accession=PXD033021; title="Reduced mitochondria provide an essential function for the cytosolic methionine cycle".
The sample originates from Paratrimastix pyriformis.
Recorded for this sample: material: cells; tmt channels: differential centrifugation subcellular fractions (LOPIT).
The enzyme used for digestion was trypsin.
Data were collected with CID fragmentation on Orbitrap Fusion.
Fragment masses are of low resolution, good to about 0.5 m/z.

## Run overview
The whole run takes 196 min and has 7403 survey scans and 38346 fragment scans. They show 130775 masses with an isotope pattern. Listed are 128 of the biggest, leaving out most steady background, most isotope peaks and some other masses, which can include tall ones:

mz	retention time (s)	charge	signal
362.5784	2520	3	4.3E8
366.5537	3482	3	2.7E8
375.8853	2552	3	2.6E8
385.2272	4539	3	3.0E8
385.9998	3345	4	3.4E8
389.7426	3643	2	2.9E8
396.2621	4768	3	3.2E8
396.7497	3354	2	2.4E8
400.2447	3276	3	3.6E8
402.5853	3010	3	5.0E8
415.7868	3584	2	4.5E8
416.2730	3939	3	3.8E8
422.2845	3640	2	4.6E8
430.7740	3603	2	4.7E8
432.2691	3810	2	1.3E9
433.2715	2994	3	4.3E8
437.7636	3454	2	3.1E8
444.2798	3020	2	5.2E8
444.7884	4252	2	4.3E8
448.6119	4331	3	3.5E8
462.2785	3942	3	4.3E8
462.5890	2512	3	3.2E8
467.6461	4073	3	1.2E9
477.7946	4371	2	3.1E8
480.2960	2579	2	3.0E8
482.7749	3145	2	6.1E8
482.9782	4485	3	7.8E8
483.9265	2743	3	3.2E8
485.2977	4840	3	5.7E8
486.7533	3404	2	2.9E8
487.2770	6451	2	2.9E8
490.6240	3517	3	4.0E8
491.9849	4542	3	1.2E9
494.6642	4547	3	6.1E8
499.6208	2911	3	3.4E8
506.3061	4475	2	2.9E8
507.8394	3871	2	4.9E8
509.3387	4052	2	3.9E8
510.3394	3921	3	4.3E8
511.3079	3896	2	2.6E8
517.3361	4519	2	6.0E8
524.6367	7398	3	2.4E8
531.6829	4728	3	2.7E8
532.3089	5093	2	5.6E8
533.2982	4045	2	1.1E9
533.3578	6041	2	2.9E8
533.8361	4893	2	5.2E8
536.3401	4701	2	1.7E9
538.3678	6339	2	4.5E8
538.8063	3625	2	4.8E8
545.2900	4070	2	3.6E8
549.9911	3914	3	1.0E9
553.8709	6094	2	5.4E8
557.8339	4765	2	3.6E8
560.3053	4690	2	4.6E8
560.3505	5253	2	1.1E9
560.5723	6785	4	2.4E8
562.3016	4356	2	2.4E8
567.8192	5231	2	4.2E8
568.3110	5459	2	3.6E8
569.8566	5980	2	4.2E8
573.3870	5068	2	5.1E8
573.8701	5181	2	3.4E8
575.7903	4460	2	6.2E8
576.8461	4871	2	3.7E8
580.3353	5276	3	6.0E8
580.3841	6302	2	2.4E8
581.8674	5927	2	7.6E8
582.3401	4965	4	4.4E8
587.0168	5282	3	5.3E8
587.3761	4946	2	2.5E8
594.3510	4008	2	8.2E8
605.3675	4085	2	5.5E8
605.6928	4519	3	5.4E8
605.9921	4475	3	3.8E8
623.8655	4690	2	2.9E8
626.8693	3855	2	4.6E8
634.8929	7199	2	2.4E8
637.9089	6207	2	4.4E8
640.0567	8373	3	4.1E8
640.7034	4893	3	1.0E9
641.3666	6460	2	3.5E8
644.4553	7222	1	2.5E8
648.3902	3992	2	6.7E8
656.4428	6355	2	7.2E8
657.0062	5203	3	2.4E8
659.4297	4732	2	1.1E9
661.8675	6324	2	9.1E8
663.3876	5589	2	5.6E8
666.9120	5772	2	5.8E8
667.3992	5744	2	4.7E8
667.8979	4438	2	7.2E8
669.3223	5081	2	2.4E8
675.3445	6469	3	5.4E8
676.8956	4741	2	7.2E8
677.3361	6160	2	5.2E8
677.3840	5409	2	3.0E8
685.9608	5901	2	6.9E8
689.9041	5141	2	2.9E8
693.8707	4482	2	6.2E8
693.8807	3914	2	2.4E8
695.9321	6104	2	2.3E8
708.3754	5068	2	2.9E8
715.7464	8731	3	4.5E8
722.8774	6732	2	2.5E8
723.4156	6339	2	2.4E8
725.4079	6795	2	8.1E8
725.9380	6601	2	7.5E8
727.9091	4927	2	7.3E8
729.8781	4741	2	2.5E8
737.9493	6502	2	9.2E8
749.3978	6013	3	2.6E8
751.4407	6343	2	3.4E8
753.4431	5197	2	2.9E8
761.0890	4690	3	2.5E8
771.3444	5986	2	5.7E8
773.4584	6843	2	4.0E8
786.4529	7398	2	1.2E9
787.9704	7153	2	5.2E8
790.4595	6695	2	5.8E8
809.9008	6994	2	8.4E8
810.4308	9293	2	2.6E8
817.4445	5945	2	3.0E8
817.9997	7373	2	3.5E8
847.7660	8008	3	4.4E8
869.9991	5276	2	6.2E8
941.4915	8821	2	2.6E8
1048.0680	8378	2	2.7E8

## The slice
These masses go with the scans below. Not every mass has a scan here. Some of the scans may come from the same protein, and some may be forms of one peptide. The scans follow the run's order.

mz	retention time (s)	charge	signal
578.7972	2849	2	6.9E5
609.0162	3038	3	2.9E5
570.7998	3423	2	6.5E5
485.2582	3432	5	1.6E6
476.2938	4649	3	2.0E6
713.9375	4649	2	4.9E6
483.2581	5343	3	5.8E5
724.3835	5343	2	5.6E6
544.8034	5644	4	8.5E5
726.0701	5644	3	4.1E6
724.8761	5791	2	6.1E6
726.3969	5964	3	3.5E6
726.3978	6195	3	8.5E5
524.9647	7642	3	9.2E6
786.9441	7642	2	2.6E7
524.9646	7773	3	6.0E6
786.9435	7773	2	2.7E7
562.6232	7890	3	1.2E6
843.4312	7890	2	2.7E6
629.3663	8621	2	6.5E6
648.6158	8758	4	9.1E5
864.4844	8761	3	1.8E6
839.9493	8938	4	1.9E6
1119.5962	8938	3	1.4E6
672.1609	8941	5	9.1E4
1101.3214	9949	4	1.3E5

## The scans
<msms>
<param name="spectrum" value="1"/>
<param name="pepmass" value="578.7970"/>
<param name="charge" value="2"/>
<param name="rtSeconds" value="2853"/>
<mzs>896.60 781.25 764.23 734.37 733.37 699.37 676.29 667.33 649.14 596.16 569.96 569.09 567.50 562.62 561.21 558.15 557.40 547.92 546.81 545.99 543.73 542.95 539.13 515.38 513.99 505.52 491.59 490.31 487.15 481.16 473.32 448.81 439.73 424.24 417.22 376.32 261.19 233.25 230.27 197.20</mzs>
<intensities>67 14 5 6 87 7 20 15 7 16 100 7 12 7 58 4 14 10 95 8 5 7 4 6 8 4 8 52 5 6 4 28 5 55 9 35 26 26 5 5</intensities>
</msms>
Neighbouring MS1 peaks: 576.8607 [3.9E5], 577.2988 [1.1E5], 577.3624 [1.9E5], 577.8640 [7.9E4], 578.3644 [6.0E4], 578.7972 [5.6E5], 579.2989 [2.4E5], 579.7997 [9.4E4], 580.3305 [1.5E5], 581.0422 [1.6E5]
Marked peaks: 376.32 [y1], 490.31 [y2], 561.21 [y3], 676.29 [y4], 733.37 [y5], 896.60 [y6], 448.81 [y6^2], 505.52 [y7^2], 261.19 [b2], 424.24 [b3], 481.16 [b4], 596.16 [b5], 667.33 [b6], 781.25 [b7], 473.32 [y2-NH3], 439.73 [y6-H2O^2], 649.14 [b6-H2O], 764.23 [b7-NH3], 233.25 [a2], 569.96 [precursor-H2O^2], 734.37 [y5 13C]
Peptide call: M[Oxidation]LYGDANK[TMT6plex]
Assignment confidence: 99%
From: NAD(P) transhydrogenase, mitochondrial (PAPYR_8461, B0F474)

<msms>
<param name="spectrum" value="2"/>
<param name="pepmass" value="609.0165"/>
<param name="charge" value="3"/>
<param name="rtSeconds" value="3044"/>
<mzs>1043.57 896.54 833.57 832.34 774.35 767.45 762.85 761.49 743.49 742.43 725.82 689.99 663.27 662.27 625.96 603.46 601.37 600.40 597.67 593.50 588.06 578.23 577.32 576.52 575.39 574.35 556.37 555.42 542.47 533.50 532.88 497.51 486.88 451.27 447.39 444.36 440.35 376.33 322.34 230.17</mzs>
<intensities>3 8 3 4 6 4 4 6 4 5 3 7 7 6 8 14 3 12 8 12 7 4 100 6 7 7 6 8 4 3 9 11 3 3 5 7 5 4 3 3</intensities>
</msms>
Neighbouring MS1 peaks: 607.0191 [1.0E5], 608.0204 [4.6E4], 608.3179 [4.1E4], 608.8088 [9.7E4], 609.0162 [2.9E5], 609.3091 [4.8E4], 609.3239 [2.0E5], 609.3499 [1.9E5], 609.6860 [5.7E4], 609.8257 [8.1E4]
Marked peaks: 376.33 [y1], 447.39 [y2], 761.49 [y5], 542.47 [y8^2], 742.43 [b5], 440.35 [b6^2], 497.51 [b7^2], 532.88 [b8^2], 625.96 [b10^2], 689.99 [b11^2], 603.46 [precursor-H2O^3]
Peptide call: [TMT6plex]-AVTIQHNAGEQAK[TMT6plex]
Assignment confidence: 99%
From: NAD(P) transhydrogenase, mitochondrial (PAPYR_8461, B0F474)

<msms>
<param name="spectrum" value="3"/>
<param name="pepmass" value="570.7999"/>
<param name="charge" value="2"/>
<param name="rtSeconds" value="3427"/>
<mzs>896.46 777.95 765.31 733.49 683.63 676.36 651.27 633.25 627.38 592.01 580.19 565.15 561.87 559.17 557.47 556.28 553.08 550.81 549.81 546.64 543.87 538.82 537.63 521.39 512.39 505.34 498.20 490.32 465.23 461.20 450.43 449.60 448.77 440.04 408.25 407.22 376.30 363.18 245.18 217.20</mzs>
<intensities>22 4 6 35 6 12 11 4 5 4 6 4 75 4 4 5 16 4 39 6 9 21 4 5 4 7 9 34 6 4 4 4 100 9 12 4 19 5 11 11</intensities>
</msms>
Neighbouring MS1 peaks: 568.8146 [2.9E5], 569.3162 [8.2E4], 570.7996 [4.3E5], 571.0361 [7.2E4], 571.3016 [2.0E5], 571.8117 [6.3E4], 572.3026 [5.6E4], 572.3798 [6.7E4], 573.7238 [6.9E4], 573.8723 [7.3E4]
Compared with scan 1, this peptide measures about 15.99 Da lighter. The peaks in common include that scan's y1, y2, y4, y5, y6, y6^2 and y7^2. Moved by the same mass: that scan's b2 to 245.18, b3 to 408.25, b4 to 465.23, b5 to 580.19, b6 to 651.27.
Marked peaks: 376.30 [y1], 490.32 [y2], 676.36 [y4], 733.49 [y5], 896.46 [y6], 448.77 [y6^2], 505.34 [y7^2], 245.18 [b2], 408.25 [b3], 465.23 [b4], 580.19 [b5], 651.27 [b6], 765.31 [b7], 633.25 [b6-H2O], 217.20 [a2], 561.87 [precursor-H2O^2]
Peptide call: MLYGDANK[TMT6plex]
Assignment confidence: 99%
From: NAD(P) transhydrogenase, mitochondrial (PAPYR_8461, B0F474)

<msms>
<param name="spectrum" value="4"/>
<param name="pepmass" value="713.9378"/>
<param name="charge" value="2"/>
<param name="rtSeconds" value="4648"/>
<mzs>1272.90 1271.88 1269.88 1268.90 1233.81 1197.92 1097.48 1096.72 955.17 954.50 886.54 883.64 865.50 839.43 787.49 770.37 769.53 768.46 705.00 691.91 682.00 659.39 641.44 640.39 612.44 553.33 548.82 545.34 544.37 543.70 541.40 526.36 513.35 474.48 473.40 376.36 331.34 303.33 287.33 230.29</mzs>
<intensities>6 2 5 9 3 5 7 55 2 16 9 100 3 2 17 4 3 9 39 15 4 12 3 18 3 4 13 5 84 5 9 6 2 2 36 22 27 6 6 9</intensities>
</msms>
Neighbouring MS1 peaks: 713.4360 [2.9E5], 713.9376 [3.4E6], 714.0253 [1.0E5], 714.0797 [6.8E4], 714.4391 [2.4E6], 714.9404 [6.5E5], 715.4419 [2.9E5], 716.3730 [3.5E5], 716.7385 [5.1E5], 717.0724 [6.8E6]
Marked peaks: 376.36 [y1], 473.40 [y2], 544.37 [y3], 659.39 [y4], 787.49 [y5], 886.54 [y6], 1096.72 [y8], 548.82 [y8^2], 331.34 [b1], 541.40 [b3], 640.39 [b4], 768.46 [b5], 883.64 [b6], 954.50 [b7], 526.36 [y3-H2O], 770.37 [y5-NH3], 865.50 [b6-H2O], 303.33 [a1], 513.35 [a3], 612.44 [a4], 705.00 [precursor-H2O^2], 474.48 [y2 13C], 545.34 [y3 13C]
Peptide call: [TMT6plex]-TPLVQDAPK[TMT6plex]
Assignment confidence: 99%
From: NAD(P) transhydrogenase, mitochondrial (PAPYR_8461, B0F474)

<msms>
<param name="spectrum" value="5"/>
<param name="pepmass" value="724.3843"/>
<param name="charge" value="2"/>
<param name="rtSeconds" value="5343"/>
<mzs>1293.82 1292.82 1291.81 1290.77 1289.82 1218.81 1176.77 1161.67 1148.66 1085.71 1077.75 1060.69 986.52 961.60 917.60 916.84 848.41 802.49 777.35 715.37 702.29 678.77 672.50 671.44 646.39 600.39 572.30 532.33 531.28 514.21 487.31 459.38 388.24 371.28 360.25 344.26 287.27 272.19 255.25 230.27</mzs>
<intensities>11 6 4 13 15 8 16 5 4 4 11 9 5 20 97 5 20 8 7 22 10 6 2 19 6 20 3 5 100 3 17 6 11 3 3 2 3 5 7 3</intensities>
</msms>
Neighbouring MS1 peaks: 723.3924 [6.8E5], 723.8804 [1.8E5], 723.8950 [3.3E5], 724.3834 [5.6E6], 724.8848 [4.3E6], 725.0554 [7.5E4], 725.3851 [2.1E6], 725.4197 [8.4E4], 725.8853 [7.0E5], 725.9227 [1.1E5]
Marked peaks: 272.19 [y2], 371.28 [y3], 531.28 [y4], 646.39 [y5], 777.35 [y6], 848.41 [y7], 961.60 [y8], 1060.69 [y9], 1161.67 [y10], 287.27 [b1], 388.24 [b2], 487.31 [b3], 600.39 [b4], 671.44 [b5], 802.49 [b6], 917.60 [b7], 1077.75 [b8], 1176.77 [b9], 255.25 [y2-NH3], 514.21 [y4-NH3], 360.25 [a2], 459.38 [a3], 1148.66 [a9], 715.37 [precursor-H2O^2], 532.33 [y4 13C], 672.50 [b5 13C]
Peptide call: [TMT6plex]-GTVIAMDC[Carbamidomethyl]VPR
Assignment confidence: 99%
From: NAD(P) transhydrogenase, mitochondrial (PAPYR_8461, B0F474)

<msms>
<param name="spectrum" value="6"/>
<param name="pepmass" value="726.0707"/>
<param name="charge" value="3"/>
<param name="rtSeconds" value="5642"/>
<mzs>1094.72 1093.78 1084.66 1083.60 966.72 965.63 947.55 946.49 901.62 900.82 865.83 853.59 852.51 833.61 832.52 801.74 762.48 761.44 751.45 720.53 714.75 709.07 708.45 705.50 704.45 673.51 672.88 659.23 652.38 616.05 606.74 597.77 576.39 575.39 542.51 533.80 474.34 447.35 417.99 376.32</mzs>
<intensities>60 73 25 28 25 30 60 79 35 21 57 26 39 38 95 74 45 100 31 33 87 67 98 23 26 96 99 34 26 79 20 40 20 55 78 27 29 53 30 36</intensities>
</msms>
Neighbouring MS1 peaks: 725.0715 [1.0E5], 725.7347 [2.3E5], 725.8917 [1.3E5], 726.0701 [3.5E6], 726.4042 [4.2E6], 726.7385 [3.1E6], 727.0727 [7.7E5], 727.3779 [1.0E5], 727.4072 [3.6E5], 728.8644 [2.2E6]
Compared with scan 2, this peptide measures about 351.16 Da heavier. Shared peaks include scan 2's y1, y2, y5 and y8^2. Moved by the same mass, divided by the ion's charge: scan 2's b6^2 to 616.05 (b9^2 here), b7^2 to 672.88 (b10^2 here), b8^2 to 708.45 (b11^2 here), b10^2 to 801.74 (b13^2 here), b11^2 to 865.83 (b14^2 here).
Marked peaks: 376.32 [y1], 447.35 [y2], 575.39 [y3], 704.45 [y4], 761.44 [y5], 832.52 [y6], 946.49 [y7], 1083.60 [y8], 542.51 [y8^2], 652.38 [b4], 751.45 [b5], 852.51 [b6], 965.63 [b7], 616.05 [b9^2], 672.88 [b10^2], 708.45 [b11^2], 801.74 [b13^2], 865.83 [b14^2], 606.74 [y9^2 or b9-H2O^2], 900.82 [y15^2 or b15^2], 576.39 [y3 13C], 762.48 [y5 13C], 833.61 [y6 13C], 853.59 [b6 13C], 947.55 [y7 13C]
Peptide call: [TMT6plex]-FGFAVTIQHNAGEQAK[TMT6plex]
Assignment confidence: 99%
From: NAD(P) transhydrogenase, mitochondrial (PAPYR_8461, B0F474)

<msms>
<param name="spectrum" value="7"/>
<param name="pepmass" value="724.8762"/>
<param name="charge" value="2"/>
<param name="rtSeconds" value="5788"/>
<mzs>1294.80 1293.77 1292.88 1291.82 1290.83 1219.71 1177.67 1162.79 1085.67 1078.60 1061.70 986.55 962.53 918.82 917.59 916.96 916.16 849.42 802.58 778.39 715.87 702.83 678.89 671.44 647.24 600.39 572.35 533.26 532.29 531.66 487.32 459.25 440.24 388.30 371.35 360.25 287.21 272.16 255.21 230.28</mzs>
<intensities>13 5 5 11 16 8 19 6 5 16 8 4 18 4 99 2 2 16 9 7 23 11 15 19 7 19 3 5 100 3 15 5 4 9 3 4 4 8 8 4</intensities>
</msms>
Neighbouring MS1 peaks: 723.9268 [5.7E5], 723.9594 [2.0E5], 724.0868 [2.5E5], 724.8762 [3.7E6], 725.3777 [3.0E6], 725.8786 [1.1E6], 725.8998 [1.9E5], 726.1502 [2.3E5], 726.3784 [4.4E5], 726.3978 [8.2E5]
Marked peaks: no ion series assigned
Peptide call: no confident match

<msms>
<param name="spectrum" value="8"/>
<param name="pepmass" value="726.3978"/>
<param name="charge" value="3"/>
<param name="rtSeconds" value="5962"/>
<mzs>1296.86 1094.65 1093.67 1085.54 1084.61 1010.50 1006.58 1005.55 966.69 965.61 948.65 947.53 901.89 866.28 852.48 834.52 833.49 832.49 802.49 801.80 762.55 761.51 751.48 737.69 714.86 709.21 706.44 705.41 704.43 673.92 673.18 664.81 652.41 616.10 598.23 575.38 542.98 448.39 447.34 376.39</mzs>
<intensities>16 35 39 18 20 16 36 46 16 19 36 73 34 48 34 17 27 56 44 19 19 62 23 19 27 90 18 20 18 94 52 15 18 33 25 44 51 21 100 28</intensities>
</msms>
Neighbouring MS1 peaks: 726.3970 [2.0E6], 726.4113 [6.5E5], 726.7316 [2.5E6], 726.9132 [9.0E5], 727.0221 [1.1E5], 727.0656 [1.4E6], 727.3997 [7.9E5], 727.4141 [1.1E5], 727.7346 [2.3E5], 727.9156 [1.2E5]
Compared with scan 6, the neutral mass is about 0.98 Da heavier. Shared peaks include scan 6's b14^2, y1, y2, y3, y4, y5, y6 and y8^2.
Marked peaks: 376.39 [y1], 447.34 [y2], 575.38 [y3], 704.43 [y4], 761.51 [y5], 832.49 [y6], 947.53 [y7], 1084.61 [y8], 542.98 [y8^2], 652.41 [b4], 751.48 [b5], 852.48 [b6], 965.61 [b7], 1093.67 [b8], 616.10 [b9^2], 673.18 [b10^2], 709.21 [b11^2], 737.69 [b12^2], 801.80 [b13^2], 866.28 [b14^2], 901.89 [b15^2], 448.39 [y2 13C], 762.55 [y5 13C], 833.49 [y6 13C], 948.65 [y7 13C], 1085.54 [y8 13C]
Peptide call: [TMT6plex]-FGFAVTIQHN[Deamidated]AGEQAK[TMT6plex]
Assignment confidence: 98%
From: NAD(P) transhydrogenase, mitochondrial (PAPYR_8461, B0F474)

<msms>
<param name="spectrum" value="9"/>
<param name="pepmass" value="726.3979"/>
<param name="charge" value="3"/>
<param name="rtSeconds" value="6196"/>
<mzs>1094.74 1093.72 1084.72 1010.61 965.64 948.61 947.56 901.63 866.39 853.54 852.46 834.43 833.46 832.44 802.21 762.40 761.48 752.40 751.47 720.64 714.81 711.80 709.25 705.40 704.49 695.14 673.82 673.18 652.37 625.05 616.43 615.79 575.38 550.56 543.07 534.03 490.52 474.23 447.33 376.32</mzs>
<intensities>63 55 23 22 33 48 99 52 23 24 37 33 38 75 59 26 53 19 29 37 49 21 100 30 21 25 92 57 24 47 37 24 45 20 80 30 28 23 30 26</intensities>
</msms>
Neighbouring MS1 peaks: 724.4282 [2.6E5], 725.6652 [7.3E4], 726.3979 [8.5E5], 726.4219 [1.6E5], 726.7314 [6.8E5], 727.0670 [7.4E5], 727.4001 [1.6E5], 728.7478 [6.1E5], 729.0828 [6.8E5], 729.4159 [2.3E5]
Same precursor as scan 8, but 4 min later. Shared peaks include that scan's y2, y3, y4, y5, y6, y7, y8 and y8^2.
Marked peaks: 376.32 [y1], 447.33 [y2], 575.38 [y3], 704.49 [y4], 761.48 [y5], 832.44 [y6], 947.56 [y7], 1084.72 [y8], 543.07 [y8^2], 652.37 [b4], 751.47 [b5], 852.46 [b6], 965.64 [b7], 1093.72 [b8], 615.79 [b9^2], 673.82 [b10^2], 709.25 [b11^2], 802.21 [b13^2], 866.39 [b14^2], 901.63 [b15^2], 720.64 [precursor-H2O^3], 762.40 [y5 13C], 833.46 [y6 13C], 853.54 [b6 13C], 948.61 [y7 13C]
Peptide call: [TMT6plex]-FGFAVTIQHN[Deamidated]AGEQAK[TMT6plex]
Assignment confidence: 95%
From: NAD(P) transhydrogenase, mitochondrial (PAPYR_8461, B0F474)

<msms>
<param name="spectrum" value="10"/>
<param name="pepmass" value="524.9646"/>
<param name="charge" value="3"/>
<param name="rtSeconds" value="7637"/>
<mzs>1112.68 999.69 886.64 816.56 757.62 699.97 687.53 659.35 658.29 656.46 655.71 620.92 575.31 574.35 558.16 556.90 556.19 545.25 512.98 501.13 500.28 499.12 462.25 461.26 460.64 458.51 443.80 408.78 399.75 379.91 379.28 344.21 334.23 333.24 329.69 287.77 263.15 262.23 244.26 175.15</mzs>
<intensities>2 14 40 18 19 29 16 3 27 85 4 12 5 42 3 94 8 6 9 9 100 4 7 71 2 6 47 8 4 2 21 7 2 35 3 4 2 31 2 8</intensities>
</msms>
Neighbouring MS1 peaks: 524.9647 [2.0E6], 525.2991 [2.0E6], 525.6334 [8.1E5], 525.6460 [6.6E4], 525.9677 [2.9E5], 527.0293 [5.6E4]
Marked peaks: 175.15 [y1], 262.23 [y2], 333.24 [y3], 461.26 [y4], 574.35 [y5], 287.77 [y5^2], 687.53 [y6], 344.21 [y6^2], 816.56 [y7], 408.78 [y7^2], 458.51 [y8^2], 545.25 [b3], 658.29 [b4], 757.62 [b5], 379.28 [b5^2], 886.64 [b6], 443.80 [b6^2], 999.69 [b7], 500.28 [b7^2], 1112.68 [b8], 556.90 [b8^2], 620.92 [b9^2], 656.46 [b10^2], 699.97 [b11^2], 244.26 [y2-H2O], 399.75 [y7-H2O^2], 462.25 [y4 13C], 575.31 [y5 13C], 659.35 [b4 13C]
Peptide call: [TMT6plex]-DAELVQ[Deamidated]LLQASR
Assignment confidence: 99%
From: NAD(P) transhydrogenase, mitochondrial (PAPYR_8461, B0F474)

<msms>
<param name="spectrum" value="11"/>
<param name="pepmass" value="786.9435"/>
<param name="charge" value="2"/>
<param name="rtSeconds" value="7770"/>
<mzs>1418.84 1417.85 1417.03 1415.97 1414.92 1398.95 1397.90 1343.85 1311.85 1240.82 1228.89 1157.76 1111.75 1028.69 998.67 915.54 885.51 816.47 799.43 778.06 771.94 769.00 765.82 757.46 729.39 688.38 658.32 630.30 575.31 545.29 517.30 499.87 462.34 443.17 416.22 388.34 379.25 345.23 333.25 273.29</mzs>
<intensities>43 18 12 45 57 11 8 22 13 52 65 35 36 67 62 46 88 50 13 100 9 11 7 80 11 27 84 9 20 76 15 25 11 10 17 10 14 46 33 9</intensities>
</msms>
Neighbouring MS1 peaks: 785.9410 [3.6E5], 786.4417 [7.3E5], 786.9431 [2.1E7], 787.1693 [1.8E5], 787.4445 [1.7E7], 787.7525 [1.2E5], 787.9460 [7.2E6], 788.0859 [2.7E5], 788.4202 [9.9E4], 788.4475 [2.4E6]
The same neutral mass as scan 10, at another charge, but 2 min later. A modification may sit on another residue here, which would move the fragments between the two sites. The peaks in common include scan 10's b3, b4, b5, y3 and y7.
Marked peaks: 333.25 [y3], 462.34 [y4], 575.31 [y5], 688.38 [y6], 816.47 [y7], 915.54 [y8], 1028.69 [y9], 1157.76 [y10], 1228.89 [y11], 345.23 [b1], 416.22 [b2], 545.29 [b3], 658.32 [b4], 757.46 [b5], 885.51 [b6], 998.67 [b7], 1111.75 [b8], 1240.82 [b9], 1311.85 [b10], 1398.95 [b11], 799.43 [y7-NH3], 388.34 [a2], 517.30 [a3], 630.30 [a4], 729.39 [a5], 778.06 [precursor-H2O^2]
Peptide call: [TMT6plex]-DAELVQLLQ[Deamidated]ASR
Assignment confidence: 99%
From: NAD(P) transhydrogenase, mitochondrial (PAPYR_8461, B0F474)

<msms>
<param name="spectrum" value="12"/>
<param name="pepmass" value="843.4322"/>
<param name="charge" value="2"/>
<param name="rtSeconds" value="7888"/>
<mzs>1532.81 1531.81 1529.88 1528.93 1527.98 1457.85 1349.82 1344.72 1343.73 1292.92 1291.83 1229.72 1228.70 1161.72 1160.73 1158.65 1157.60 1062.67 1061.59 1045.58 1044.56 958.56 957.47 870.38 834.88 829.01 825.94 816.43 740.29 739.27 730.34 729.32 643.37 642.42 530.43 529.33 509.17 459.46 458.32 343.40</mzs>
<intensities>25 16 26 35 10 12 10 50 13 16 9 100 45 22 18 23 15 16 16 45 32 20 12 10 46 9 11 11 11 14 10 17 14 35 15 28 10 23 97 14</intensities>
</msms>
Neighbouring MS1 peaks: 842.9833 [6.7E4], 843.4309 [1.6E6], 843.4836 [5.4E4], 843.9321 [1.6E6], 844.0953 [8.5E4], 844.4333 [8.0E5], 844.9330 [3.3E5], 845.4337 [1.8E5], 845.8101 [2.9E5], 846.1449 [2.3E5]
Marked peaks: 739.27 [y7], 870.38 [y8], 957.47 [y9], 1044.56 [y10], 1157.60 [y11], 1228.70 [y12], 1343.73 [y13], 343.40 [b1], 458.32 [b2], 529.33 [b3], 642.42 [b4], 816.43 [b6], 1061.59 [b9], 1160.73 [b10], 1291.83 [b11], 509.17 [y4-NH3], 834.88 [precursor-H2O^2], 459.46 [b2 13C], 643.37 [b4 13C]
Peptide call: [TMT6plex]-LDALSSMGGVMGYR
Assignment confidence: 99%
From: NAD(P) transhydrogenase, mitochondrial (PAPYR_8461, B0F474)

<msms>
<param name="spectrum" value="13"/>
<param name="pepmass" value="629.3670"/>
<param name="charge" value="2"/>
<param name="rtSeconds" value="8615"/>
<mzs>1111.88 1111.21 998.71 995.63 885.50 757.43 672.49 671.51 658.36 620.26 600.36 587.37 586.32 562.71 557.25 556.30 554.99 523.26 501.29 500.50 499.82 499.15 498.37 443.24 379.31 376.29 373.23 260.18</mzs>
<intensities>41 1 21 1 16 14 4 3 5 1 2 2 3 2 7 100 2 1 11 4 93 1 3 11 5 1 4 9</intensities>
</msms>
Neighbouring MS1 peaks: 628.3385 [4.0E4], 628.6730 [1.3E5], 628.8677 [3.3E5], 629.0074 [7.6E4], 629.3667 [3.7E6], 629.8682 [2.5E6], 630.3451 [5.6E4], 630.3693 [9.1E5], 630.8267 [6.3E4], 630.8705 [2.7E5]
Relative to scan 10, this peptide measures about 315.15 Da lighter. Recurring here: that scan's b4 and b5. Moved by the same mass: scan 10's y7 to 501.29 (y4 here).
Marked peaks: 260.18 [y2], 373.23 [y3], 501.29 [y4], 600.36 [y5], 658.36 [b4], 757.43 [b5], 885.50 [b6], 998.71 [b7]
Peptide call: [TMT6plex]-DAELVQLLQ
Assignment confidence: 99%
From: NAD(P) transhydrogenase, mitochondrial (PAPYR_8461, B0F474)

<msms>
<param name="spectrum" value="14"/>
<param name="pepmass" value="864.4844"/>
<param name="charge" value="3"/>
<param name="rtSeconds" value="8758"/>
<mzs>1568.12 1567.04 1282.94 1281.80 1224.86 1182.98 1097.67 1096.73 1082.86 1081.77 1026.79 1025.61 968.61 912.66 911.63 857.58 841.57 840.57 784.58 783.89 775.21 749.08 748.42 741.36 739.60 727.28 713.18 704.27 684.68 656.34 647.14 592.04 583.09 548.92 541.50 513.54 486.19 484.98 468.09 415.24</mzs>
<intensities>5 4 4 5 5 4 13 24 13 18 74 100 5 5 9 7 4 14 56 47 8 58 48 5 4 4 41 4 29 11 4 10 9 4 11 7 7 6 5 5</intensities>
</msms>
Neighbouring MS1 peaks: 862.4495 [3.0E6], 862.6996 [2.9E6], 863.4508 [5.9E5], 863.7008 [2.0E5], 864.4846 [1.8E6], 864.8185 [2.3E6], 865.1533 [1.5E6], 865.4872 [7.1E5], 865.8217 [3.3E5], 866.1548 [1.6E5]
Marked peaks: 857.58 [y9], 1025.61 [y11], 548.92 [y12^2], 1224.86 [y14], 1281.80 [y15], 840.57 [b6], 911.63 [b7], 968.61 [b8], 484.98 [b8^2], 1081.77 [b9], 541.50 [b9^2], 1182.98 [b10], 592.04 [b10^2], 684.68 [b12^2], 713.18 [b13^2], 748.42 [b14^2], 1567.04 [b15], 783.89 [b15^2], 739.60 [b14-H2O^2], 775.21 [b15-H2O^2], 1096.73 [y12 or y24^2], 841.57 [b6 13C], 912.66 [b7 13C], 1026.79 [y11 13C], 1082.86 [b9 13C], 1282.94 [y15 13C]
Peptide call: [TMT6plex]-VALDIVAGLTQGGAAPAPAAAAATER
Assignment confidence: 90%
From: NAD(P) transhydrogenase, mitochondrial (PAPYR_8461, B0F474)

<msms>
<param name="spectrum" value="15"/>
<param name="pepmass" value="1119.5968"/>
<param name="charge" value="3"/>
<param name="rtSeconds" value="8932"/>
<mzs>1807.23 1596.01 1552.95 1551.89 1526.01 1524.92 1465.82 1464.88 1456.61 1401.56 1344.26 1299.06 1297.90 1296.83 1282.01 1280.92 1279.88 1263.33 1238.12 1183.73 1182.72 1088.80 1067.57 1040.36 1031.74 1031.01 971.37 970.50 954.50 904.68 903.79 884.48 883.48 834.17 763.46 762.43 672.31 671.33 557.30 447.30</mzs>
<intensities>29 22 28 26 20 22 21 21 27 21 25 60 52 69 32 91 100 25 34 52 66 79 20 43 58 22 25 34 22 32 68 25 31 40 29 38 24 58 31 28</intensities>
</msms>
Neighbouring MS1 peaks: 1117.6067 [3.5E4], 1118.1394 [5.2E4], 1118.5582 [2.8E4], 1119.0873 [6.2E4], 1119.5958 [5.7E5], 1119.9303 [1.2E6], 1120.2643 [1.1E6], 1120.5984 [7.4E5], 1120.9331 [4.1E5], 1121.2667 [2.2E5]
Marked peaks: 447.30 [y2], 762.43 [y4], 970.50 [y6], 1182.72 [y8], 1279.88 [y9], 1524.92 [y11], 1596.01 [y12], 903.79 [y14^2], 1238.12 [y21^2], 557.30 [b3], 671.33 [b4], 883.48 [b6], 954.50 [b7], 1067.57 [b8], 1464.88 [b12], 1551.89 [b13], 1031.01 [y17^2 or b18-H2O^2], 672.31 [b4 13C], 971.37 [y6 13C], 1183.73 [y8 13C], 1280.92 [y9 13C], 1465.82 [b12 13C], 1526.01 [y11 13C], 1552.95 [b13 13C]
Peptide call: [TMT6plex]-DIVNPDALDNPASPIANMPVIHAWEAK[TMT6plex]
Assignment confidence: 99%
From: NAD(P) transhydrogenase, mitochondrial (PAPYR_8461, B0F474)

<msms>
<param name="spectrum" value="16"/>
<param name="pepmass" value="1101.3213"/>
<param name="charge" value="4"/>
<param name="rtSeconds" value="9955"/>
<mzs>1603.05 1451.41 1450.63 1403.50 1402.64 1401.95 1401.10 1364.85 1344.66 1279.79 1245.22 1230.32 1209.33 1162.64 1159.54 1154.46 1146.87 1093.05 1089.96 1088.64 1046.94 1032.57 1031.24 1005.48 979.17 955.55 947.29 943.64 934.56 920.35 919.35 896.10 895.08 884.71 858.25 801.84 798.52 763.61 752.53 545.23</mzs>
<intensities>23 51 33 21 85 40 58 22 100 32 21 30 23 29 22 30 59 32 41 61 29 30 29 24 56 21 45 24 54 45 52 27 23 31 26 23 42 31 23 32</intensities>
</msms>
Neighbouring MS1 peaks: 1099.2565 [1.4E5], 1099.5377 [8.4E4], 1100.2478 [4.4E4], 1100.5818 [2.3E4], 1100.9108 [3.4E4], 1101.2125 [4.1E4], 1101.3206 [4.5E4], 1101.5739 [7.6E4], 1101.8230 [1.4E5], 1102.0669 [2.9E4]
Marked peaks: 1279.79 [y9], 798.52 [y12^2], 947.29 [y15^2], 1031.24 [y17^2], 1401.10 [y24^2], 934.56 [y24^3], 1450.63 [y25^2], 919.35 [b6], 1032.57 [b7], 801.84 [y20^3 or b13^2]
Peptide call: [TMT6plex]-TDC[Carbamidomethyl]TLVIGANDIVNPDALDNPASPIANMPVIHAWEAK[TMT6plex] isolated at M+1
Assignment confidence: 35%
Lower-ranked matches: [TMT6plex]-TDC[Carbamidomethyl]TLVIGANDIVNPDALDN[Deamidated]PASPIANMPVIHAWEAK[TMT6plex] 25%; [TMT6plex]-TDC[Carbamidomethyl]TLVIGANDIVNPDALDNPASPIAN[Deamidated]MPVIHAWEAK[TMT6plex] 20%
From: NAD(P) transhydrogenase, mitochondrial (PAPYR_8461, B0F474), if the peptide is right

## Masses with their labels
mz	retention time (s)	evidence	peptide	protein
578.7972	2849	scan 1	M[Oxidation]LYGDANK[TMT6plex]	NAD(P) transhydrogenase, mitochondrial (B0F474)
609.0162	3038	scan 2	[TMT6plex]-AVTIQHNAGEQAK[TMT6plex]	NAD(P) transhydrogenase, mitochondrial (B0F474)
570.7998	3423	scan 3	MLYGDANK[TMT6plex]	NAD(P) transhydrogenase, mitochondrial (B0F474)
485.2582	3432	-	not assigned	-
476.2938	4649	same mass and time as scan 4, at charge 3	[TMT6plex]-TPLVQDAPK[TMT6plex]	NAD(P) transhydrogenase, mitochondrial (B0F474)
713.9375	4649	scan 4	[TMT6plex]-TPLVQDAPK[TMT6plex]	NAD(P) transhydrogenase, mitochondrial (B0F474)
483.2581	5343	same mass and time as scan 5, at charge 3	[TMT6plex]-GTVIAMDC[Carbamidomethyl]VPR	NAD(P) transhydrogenase, mitochondrial (B0F474)
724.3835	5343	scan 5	[TMT6plex]-GTVIAMDC[Carbamidomethyl]VPR	NAD(P) transhydrogenase, mitochondrial (B0F474)
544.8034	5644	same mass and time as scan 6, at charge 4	[TMT6plex]-FGFAVTIQHNAGEQAK[TMT6plex]	NAD(P) transhydrogenase, mitochondrial (B0F474)
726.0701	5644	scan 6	[TMT6plex]-FGFAVTIQHNAGEQAK[TMT6plex]	NAD(P) transhydrogenase, mitochondrial (B0F474)
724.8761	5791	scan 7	not assigned	-
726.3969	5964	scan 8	[TMT6plex]-FGFAVTIQHN[Deamidated]AGEQAK[TMT6plex]	NAD(P) transhydrogenase, mitochondrial (B0F474)
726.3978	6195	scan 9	[TMT6plex]-FGFAVTIQHN[Deamidated]AGEQAK[TMT6plex]	NAD(P) transhydrogenase, mitochondrial (B0F474)
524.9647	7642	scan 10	[TMT6plex]-DAELVQ[Deamidated]LLQASR	NAD(P) transhydrogenase, mitochondrial (B0F474)
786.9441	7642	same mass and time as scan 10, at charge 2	[TMT6plex]-DAELVQ[Deamidated]LLQASR	NAD(P) transhydrogenase, mitochondrial (B0F474)
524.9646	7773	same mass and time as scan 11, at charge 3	[TMT6plex]-DAELVQLLQ[Deamidated]ASR	NAD(P) transhydrogenase, mitochondrial (B0F474)
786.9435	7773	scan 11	[TMT6plex]-DAELVQLLQ[Deamidated]ASR	NAD(P) transhydrogenase, mitochondrial (B0F474)
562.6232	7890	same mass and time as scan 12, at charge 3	[TMT6plex]-LDALSSMGGVMGYR	NAD(P) transhydrogenase, mitochondrial (B0F474)
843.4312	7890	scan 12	[TMT6plex]-LDALSSMGGVMGYR	NAD(P) transhydrogenase, mitochondrial (B0F474)
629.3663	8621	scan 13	[TMT6plex]-DAELVQLLQ	NAD(P) transhydrogenase, mitochondrial (B0F474)
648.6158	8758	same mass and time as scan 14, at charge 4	[TMT6plex]-VALDIVAGLTQGGAAPAPAAAAATER	NAD(P) transhydrogenase, mitochondrial (B0F474)
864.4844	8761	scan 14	[TMT6plex]-VALDIVAGLTQGGAAPAPAAAAATER	NAD(P) transhydrogenase, mitochondrial (B0F474)
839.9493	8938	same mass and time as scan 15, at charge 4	[TMT6plex]-DIVNPDALDNPASPIANMPVIHAWEAK[TMT6plex]	NAD(P) transhydrogenase, mitochondrial (B0F474)
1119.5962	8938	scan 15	[TMT6plex]-DIVNPDALDNPASPIANMPVIHAWEAK[TMT6plex]	NAD(P) transhydrogenase, mitochondrial (B0F474)
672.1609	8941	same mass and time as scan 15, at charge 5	[TMT6plex]-DIVNPDALDNPASPIANMPVIHAWEAK[TMT6plex]	NAD(P) transhydrogenase, mitochondrial (B0F474)
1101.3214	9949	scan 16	[TMT6plex]-TDC[Carbamidomethyl]TLVIGANDIVNPDALDNPASPIANMPVIHAWEAK[TMT6plex] isolated at M+1 (only a guess)	NAD(P) transhydrogenase, mitochondrial (B0F474), if the peptide is right

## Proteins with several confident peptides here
- Scans 1, 2, 3, 4, 5, 6, 8, 9, 10, 11, 12, 13, 14 and 15: 10 peptides of NAD(P) transhydrogenase, mitochondrial (PAPYR_8461, B0F474). These scans cover residues 427-453, 481-523, 563-578, 639-661 and 668-681 of its 1151 residues. Scan 16 may belong here too.